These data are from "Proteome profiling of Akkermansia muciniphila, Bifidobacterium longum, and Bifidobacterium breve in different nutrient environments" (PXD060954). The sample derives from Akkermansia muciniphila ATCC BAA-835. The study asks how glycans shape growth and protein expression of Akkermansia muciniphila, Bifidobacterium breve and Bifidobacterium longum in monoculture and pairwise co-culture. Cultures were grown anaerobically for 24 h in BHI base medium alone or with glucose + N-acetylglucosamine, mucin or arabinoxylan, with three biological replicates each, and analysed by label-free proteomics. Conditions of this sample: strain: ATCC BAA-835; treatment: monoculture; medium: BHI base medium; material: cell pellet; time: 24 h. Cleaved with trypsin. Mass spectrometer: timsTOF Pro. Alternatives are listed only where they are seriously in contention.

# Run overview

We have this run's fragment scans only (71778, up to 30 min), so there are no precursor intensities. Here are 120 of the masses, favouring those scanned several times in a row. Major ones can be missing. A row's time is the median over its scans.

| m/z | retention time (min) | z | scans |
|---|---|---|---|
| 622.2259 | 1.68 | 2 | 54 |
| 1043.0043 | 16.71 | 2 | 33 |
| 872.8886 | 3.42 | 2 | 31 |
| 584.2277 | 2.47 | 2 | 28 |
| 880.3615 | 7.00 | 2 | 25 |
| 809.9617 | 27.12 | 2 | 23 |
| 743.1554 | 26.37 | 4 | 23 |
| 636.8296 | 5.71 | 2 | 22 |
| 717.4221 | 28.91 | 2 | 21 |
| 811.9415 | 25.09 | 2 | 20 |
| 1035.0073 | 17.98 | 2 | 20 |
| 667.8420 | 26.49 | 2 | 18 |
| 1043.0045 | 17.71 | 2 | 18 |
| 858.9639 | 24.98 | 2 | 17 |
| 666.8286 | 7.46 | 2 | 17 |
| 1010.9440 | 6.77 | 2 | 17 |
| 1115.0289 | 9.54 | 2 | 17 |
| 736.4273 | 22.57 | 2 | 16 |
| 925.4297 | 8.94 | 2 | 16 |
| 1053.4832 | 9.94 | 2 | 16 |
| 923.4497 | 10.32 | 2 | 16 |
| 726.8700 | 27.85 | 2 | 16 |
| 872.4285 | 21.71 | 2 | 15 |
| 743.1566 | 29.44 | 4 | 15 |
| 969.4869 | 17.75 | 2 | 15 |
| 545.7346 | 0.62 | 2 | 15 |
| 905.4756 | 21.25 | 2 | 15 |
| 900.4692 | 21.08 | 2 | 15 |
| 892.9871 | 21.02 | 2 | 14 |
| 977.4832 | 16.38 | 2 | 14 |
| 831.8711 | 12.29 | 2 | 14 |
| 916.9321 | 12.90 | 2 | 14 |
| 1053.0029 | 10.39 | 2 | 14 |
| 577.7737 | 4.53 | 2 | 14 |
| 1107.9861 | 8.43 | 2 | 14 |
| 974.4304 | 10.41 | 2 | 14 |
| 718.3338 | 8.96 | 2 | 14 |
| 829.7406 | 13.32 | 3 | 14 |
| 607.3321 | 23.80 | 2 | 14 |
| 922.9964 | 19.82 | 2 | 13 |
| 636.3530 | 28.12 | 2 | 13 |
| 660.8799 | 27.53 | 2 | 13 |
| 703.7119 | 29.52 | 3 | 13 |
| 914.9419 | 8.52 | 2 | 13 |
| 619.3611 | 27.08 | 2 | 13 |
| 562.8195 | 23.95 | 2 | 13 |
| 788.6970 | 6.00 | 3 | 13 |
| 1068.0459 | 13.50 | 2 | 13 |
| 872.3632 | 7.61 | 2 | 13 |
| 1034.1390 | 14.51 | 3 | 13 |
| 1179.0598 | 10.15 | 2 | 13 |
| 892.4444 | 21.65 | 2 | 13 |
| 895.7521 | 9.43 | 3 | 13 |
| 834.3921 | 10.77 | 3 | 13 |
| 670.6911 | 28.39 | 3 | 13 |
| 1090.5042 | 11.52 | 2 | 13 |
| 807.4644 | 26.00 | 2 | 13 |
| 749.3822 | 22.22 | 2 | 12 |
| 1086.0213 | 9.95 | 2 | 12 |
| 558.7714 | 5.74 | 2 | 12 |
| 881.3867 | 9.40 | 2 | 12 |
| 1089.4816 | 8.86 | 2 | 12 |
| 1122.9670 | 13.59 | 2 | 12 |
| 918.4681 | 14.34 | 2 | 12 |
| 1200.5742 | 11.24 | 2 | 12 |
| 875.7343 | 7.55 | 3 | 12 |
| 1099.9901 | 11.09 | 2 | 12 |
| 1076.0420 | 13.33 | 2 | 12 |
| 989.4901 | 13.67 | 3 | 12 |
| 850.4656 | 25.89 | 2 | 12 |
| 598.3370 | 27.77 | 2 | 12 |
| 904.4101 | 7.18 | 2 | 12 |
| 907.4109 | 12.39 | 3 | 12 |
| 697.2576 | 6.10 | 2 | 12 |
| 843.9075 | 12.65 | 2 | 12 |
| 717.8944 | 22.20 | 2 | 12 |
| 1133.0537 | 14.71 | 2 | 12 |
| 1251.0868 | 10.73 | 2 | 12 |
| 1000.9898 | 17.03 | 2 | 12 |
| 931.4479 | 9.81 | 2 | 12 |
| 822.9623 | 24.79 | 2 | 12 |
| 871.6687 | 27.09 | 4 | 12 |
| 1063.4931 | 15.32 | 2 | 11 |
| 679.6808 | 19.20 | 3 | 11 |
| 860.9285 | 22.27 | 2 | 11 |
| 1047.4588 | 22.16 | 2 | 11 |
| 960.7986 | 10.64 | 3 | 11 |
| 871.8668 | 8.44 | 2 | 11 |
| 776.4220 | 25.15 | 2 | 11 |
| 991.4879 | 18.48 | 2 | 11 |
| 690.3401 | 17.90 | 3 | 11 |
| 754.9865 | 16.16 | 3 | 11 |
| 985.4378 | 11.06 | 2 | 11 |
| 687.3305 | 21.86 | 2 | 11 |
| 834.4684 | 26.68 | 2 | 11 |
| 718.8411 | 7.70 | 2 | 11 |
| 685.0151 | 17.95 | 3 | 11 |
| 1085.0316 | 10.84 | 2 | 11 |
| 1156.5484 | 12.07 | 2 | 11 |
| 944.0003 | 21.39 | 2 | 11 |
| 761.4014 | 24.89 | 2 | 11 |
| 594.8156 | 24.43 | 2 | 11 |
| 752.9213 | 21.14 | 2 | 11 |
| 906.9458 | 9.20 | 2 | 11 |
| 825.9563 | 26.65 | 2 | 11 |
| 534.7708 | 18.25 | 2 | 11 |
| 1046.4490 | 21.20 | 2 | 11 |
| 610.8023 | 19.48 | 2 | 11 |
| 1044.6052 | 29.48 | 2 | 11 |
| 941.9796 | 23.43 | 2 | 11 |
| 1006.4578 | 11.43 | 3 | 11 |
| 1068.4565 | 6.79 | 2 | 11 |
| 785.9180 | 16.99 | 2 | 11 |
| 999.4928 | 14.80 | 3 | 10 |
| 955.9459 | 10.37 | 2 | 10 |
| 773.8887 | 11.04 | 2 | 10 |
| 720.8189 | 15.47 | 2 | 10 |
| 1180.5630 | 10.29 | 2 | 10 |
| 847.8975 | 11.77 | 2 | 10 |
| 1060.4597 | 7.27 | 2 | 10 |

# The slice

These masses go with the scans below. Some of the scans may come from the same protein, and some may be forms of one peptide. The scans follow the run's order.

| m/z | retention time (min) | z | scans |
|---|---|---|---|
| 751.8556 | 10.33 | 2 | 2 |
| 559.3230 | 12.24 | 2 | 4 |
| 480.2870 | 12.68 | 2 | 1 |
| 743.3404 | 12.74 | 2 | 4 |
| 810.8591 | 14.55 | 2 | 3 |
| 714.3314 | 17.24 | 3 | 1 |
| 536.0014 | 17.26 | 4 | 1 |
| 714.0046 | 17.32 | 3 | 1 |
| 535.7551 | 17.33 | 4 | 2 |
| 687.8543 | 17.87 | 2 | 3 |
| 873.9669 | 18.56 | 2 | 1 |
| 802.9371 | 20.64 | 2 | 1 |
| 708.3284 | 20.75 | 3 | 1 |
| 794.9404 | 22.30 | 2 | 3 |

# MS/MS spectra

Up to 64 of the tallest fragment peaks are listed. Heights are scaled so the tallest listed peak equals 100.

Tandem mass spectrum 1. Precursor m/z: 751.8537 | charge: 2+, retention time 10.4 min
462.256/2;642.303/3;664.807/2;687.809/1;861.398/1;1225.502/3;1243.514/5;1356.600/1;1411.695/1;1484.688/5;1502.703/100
Candidate peptides:
1. C(+57.02)RPVEHFDDSLK	0.90
Fragment annotation:
462.256	y4
642.303	b5
1243.514	b10
1356.600	b11
1225.502	b10-H2O
1502.703	precursor

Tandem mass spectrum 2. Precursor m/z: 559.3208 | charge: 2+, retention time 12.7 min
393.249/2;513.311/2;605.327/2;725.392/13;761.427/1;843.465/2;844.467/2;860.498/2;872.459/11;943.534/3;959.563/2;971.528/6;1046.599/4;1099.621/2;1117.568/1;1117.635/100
Candidate peptides:
1. ASVVRPDFVK	0.99
Fragment annotation:
393.249	y3
605.327	y5
761.427	y6
860.498	y7
959.563	y8
1046.599	y9
513.311	b5
725.392	b7
872.459	b8
971.528	b9
843.465	y7-NH3
844.467	a8
943.534	a9
1117.635	precursor

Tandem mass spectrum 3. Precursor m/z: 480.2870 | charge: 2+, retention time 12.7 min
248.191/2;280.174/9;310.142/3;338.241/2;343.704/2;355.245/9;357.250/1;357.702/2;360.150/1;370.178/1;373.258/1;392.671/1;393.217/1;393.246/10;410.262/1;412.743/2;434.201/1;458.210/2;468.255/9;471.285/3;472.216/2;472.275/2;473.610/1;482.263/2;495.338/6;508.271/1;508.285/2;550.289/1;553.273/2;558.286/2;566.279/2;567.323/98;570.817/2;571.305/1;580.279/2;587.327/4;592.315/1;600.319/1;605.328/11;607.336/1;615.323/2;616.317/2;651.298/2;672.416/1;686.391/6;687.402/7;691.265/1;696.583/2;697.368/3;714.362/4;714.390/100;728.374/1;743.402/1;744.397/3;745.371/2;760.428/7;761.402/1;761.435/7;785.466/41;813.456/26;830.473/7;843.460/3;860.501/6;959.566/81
Compared with scan 2, the neutral mass is about 158.07 Da lighter. Recurring here: that scan's y3, y5, y6 and y7. Moved by the same mass: that scan's b5 to 355.245 (b3 here), b7 to 567.323 (b5 here), b8 to 714.390 (b6 here), b9 to 813.456 (b7 here).
Candidate peptides:
1. VVRPDFVK	0.99
Fragment annotation:
393.246	y3
508.271	y4
605.328	y5
761.435	y6
860.501	y7
355.245	b3
567.323	b5
714.390	b6
357.702	b6 2+
813.456	b7
587.327	y5-H2O
744.397	y6-NH3
843.460	y7-NH3
550.289	b5-NH3
697.368	b6-NH3
785.466	a7
471.285	precursor-H2O 2+
959.566	precursor
468.255	int. VRPD

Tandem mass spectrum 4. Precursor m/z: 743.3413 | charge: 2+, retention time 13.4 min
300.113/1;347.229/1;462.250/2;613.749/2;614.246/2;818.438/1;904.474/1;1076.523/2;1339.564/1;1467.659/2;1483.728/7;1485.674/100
Candidate peptides:
1. C(+39.99)RPVEHFDDSLK	0.40
Fragment annotation:
347.229	y3
300.113	b2
613.749	b10 2+
1339.564	b11
1485.674	precursor
614.246	b10 2+ iso1

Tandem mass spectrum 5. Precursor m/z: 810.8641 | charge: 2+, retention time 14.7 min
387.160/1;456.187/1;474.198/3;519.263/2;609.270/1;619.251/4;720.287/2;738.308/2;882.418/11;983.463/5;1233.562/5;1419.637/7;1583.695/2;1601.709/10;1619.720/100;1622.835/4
Candidate peptides: unassigned
A peptide near this m/z would explain some peaks: EAWSYTPEHGWTR/2 at m/z 810.36, with b4 474.198, y4 519.263, b6 738.308, y7 882.418, y8 983.463, y10 1233.562, y11 1419.637

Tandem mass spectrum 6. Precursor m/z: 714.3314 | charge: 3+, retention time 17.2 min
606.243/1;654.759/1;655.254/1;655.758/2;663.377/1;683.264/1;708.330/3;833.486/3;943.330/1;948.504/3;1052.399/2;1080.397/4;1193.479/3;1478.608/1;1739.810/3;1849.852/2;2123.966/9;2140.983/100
Candidate peptides:
1. C(+57.02)LQHEC(+57.02)DHLN(+0.98)GILFVER	0.90
Fragment annotation:
663.377	y5
833.486	y7
948.504	y8
1739.810	y14
943.330	b7
1080.397	b8
1193.479	b9
654.759	b10 2+
683.264	b11 2+
1478.608	b12
1849.852	y15-H2O
1052.399	a8
708.330	precursor-H2O 3+
2140.983	precursor

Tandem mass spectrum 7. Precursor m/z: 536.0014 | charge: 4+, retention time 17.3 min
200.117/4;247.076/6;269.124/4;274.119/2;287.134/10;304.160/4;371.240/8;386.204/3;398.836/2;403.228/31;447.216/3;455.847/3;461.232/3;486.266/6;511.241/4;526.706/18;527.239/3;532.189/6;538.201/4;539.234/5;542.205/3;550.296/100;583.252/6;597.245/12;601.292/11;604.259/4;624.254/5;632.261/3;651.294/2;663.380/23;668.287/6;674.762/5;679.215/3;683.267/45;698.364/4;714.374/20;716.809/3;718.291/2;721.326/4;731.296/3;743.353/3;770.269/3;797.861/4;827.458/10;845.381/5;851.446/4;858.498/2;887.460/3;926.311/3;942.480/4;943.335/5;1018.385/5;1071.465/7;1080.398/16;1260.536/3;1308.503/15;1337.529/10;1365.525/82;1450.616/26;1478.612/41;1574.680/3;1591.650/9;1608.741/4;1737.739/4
Same neutral mass as scan 6, in a different charge state and at about the same time. Recurring here: scan 6's b7, b8, b11 2+, b12 and y5.
Candidate peptides:
1. C(+57.02)LQHEC(+57.02)DHLN(+0.98)GILFVER	0.98
Fragment annotation:
304.160	y2
403.228	y3
550.296	y4
663.380	y5
274.119	b2
539.234	b4
943.335	b7
1080.398	b8
597.245	b9 2+
1308.503	b10
1365.525	b11
683.267	b11 2+
455.847	b11 3+
1478.612	b12
287.134	y2-NH3
386.204	y3-NH3
926.311	b7-NH3
532.189	b8-NH3 2+
731.296	b12-NH3 2+
1574.680	b13-NH3
511.241	a4
1337.529	a11
1450.616	a12

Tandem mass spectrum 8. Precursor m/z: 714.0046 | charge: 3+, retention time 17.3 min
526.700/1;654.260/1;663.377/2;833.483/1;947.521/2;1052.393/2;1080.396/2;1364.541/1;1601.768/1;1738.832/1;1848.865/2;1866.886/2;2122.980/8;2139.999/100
Against scan 6, this peptide measures about 0.98 Da lighter. Recurring here: that scan's b8, y5 and y7. Shifted by that mass, divided by the ion's charge: that scan's b10 2+ to 654.260, y8 to 947.521, y14 to 1738.832.
Candidate peptides:
1. C(+57.02)LQHEC(+57.02)DHLNGILFVER	0.90
Fragment annotation:
663.377	y5
833.483	y7
947.521	y8
1601.768	y13
1738.832	y14
1866.886	y15
1080.396	b8
654.260	b10 2+
1364.541	b11
1848.865	y15-H2O
1052.393	a8
2139.999	precursor

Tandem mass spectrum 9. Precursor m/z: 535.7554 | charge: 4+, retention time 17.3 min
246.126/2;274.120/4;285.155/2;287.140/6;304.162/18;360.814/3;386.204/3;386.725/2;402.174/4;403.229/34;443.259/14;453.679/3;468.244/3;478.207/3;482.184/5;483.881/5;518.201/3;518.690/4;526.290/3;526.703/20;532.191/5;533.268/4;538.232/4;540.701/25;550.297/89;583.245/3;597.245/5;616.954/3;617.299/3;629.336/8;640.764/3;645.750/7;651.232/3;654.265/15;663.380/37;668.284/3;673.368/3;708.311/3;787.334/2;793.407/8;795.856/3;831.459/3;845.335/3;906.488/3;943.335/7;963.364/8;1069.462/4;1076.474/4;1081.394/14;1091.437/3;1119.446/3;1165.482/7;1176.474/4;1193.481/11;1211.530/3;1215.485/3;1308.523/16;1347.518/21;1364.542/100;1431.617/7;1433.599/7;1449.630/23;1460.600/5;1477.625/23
Same neutral mass as scan 8, at another charge and at about the same time. Recurring here: scan 8's b10 2+, b11 and y5.
Candidate peptides:
1. C(+57.02)LQHEC(+57.02)DHLNGILFVER	0.99
Fragment annotation:
304.162	y2
403.229	y3
550.297	y4
663.380	y5
274.120	b2
402.174	b3
668.284	b5
943.335	b7
540.701	b8 2+
1193.481	b9
597.245	b9 2+
654.265	b10 2+
1364.542	b11
1477.625	b12
795.856	b13 2+
386.204	y3-NH3
533.268	y4-NH3
532.191	b8-NH3 2+
645.750	b10-NH3 2+
1347.518	b11-NH3
1460.600	b12-NH3
246.126	a2
1165.482	a9
1449.630	a12
285.155	int. LNG

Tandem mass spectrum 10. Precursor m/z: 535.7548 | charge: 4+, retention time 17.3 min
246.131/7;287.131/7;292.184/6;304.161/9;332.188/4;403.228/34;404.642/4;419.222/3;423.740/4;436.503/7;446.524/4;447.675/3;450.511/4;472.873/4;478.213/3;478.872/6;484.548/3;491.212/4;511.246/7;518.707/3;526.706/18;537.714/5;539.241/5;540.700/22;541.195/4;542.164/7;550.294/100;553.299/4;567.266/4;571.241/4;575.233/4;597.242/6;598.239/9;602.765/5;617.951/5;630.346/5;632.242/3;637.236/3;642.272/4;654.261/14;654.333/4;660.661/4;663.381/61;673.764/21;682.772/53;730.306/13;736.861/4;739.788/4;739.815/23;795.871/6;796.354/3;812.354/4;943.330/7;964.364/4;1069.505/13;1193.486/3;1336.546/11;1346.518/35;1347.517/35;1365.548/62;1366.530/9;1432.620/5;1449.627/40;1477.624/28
The same precursor as scan 9 and at about the same time. The peaks in common include scan 9's b9 2+, b10 2+, b12, b13 2+, y2, y3, y4 and y5.
Candidate peptides:
1. C(+57.02)LQHEC(+57.02)DHLNGILFVER	0.99
Fragment annotation:
304.161	y2
403.228	y3
550.294	y4
663.381	y5
736.861	y12 2+
660.661	y16 3+
539.241	b4
943.330	b7
540.700	b8 2+
1193.486	b9
597.242	b9 2+
654.261	b10 2+
682.772	b11 2+
1477.624	b12
795.871	b13 2+
287.131	y2-NH3
1346.518	b11-H2O
1347.517	b11-NH3
673.764	b11-H2O 2+
730.306	b12-H2O 2+
246.131	a2
511.246	a4
1449.627	a12
542.164	int. HEC(+57.02)D

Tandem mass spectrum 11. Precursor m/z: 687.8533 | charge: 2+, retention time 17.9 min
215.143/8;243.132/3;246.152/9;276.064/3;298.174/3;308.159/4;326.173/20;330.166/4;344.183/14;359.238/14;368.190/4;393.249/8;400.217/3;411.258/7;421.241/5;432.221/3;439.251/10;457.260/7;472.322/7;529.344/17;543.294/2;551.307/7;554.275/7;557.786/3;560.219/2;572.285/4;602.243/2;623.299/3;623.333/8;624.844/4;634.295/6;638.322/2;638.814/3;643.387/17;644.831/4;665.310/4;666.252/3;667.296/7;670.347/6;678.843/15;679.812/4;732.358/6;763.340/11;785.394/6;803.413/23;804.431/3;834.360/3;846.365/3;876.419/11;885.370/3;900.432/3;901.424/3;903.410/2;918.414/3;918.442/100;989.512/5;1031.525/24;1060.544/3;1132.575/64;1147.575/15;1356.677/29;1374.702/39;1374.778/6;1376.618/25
Candidate peptides:
1. EITIDC(+57.02)NGLLAR	0.99
Fragment annotation:
246.152	y2
359.238	y3
472.322	y4
529.344	y5
643.387	y6
803.413	y7
918.442	y8
1031.525	y9
1132.575	y10
623.333	y11 2+
243.132	b2
344.183	b3
457.260	b4
572.285	b5
846.365	b7
900.432	y8-H2O
901.424	y8-NH3
557.786	y10-H2O 2+
326.173	b3-H2O
439.251	b4-H2O
554.275	b5-H2O
885.370	b8-H2O
678.843	precursor-H2O 2+
1374.702	precursor
276.064	int. DC(+57.02)
330.166	int. TID
Probably mixed in: VQSALLEAMQER/2 at m/z 687.85, with y3 432.221, y5 634.295, y6 763.340, y7 876.419, y9 1060.544, y10 1147.575

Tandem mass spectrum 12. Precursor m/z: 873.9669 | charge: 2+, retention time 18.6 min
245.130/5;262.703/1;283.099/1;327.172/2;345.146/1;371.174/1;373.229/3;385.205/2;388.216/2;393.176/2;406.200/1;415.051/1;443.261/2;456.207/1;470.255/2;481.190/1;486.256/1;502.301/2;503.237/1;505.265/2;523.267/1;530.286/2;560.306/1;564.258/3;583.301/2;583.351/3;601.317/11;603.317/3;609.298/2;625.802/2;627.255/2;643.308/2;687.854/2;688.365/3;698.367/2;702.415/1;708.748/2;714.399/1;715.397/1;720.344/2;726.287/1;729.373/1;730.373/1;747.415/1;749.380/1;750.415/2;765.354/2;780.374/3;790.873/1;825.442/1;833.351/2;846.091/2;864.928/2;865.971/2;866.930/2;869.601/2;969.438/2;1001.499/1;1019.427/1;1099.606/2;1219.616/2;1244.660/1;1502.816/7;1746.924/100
Candidate peptides: none found

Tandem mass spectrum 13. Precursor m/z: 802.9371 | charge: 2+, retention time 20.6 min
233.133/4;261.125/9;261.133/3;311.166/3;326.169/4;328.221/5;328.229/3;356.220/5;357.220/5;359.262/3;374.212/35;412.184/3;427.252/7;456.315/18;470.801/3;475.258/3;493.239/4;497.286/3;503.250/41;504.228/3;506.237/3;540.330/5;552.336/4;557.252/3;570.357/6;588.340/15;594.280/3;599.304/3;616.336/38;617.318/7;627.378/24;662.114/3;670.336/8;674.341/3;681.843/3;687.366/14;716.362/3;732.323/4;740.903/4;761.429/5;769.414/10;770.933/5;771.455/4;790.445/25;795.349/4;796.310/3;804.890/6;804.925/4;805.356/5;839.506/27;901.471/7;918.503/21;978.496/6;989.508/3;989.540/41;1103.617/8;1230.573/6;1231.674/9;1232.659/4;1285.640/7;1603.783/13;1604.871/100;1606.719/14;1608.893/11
Candidate peptides:
1. M(+15.99)LLEIAQYGNPVLK	0.99
Fragment annotation:
359.262	y3
456.315	y4
570.357	y5
627.378	y6
790.445	y7
918.503	y8
989.540	y9
1231.674	y11
261.125	b2
374.212	b3
503.250	b4
616.336	b5
687.366	b6
978.496	b8
901.471	y8-NH3
552.336	b5-CH4SO
233.133	a2
475.258	a4
588.340	a5
770.933	precursor-CH4SO 2+
1604.871	precursor
427.252	int. LEIA

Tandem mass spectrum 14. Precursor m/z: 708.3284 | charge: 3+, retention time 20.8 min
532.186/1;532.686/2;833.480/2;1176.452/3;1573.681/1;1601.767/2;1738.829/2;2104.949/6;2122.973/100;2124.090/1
Candidate peptides:
1. C(+39.99)LQHEC(+57.02)DHLNGILFVER	0.40
Fragment annotation:
833.480	y7
1601.767	y13
1738.829	y14
532.186	b8 2+
1176.452	b9
1573.681	b13
2122.973	precursor

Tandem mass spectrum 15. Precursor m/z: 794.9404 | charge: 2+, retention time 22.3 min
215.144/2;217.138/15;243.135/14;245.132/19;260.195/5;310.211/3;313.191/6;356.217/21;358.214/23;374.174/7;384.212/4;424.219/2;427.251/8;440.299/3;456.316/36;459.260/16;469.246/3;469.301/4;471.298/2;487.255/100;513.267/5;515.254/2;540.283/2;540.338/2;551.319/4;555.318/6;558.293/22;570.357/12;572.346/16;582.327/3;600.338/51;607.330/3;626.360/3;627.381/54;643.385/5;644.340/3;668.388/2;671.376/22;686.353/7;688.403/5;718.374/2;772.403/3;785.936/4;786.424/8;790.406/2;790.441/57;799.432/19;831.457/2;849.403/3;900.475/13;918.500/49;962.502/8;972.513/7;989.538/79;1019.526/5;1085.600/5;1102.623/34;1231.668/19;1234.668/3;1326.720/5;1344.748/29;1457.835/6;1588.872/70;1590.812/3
Against scan 13, the neutral mass is about 15.99 Da lighter. The peaks in common include scan 13's y4, y5, y6, y7, y8, y9 and y11. Shifted by that mass: that scan's b2 to 245.132, b3 to 358.214, b4 to 487.255, b5 to 600.338, b6 to 671.376.
Candidate peptides:
1. MLLEIAQYGNPVLK	0.99
Fragment annotation:
260.195	y2
456.316	y4
570.357	y5
627.381	y6
790.441	y7
918.500	y8
989.538	y9
1102.623	y10
1231.668	y11
1344.748	y12
1457.835	y13
245.132	b2
358.214	b3
487.255	b4
600.338	b5
671.376	b6
799.432	b7
962.502	b8
1019.526	b9
972.513	y9-NH3
1085.600	y10-NH3
607.330	y11-H2O 2+
1326.720	y12-H2O
469.246	b4-H2O
582.327	b5-H2O
217.138	a2
459.260	a4
572.346	a5
643.385	a6
785.936	precursor-H2O 2+
786.424	precursor-NH3 2+
1588.872	precursor
243.135	int. LE
310.211	int. PVL
356.217	int. LLE
427.251	int. LEIA
469.301	int. LLEI

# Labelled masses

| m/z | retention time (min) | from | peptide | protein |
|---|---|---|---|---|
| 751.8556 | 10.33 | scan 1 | C(+57.02)RPVEHFDDSLK | def |
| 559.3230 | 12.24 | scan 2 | ASVVRPDFVK | def |
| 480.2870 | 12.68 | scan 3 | VVRPDFVK | def |
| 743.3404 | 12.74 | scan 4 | C(+39.99)RPVEHFDDSLK (only a guess) | def, if the peptide is right |
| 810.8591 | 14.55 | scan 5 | not assigned | - |
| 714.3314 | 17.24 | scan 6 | C(+57.02)LQHEC(+57.02)DHLN(+0.98)GILFVER | def |
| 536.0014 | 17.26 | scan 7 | C(+57.02)LQHEC(+57.02)DHLN(+0.98)GILFVER | def |
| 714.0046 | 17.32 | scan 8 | C(+57.02)LQHEC(+57.02)DHLNGILFVER | def |
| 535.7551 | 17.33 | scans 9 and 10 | C(+57.02)LQHEC(+57.02)DHLNGILFVER | def |
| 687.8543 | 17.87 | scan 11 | EITIDC(+57.02)NGLLAR | def |
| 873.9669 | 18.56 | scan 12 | not assigned | - |
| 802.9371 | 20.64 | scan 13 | M(+15.99)LLEIAQYGNPVLK | def |
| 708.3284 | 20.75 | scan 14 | C(+39.99)LQHEC(+57.02)DHLNGILFVER (only a guess) | def, if the peptide is right |
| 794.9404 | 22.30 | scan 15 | MLLEIAQYGNPVLK | def |

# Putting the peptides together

- Scans 1, 2, 3, 6, 7, 8, 9, 10, 11, 13 and 15: 6 peptides of Peptide deformylase (def, B2UN70). These scans cover residues 1-14, 17-28, 115-124 and 134-162 of its 182 residues. Scans 4 and 14 may belong here too.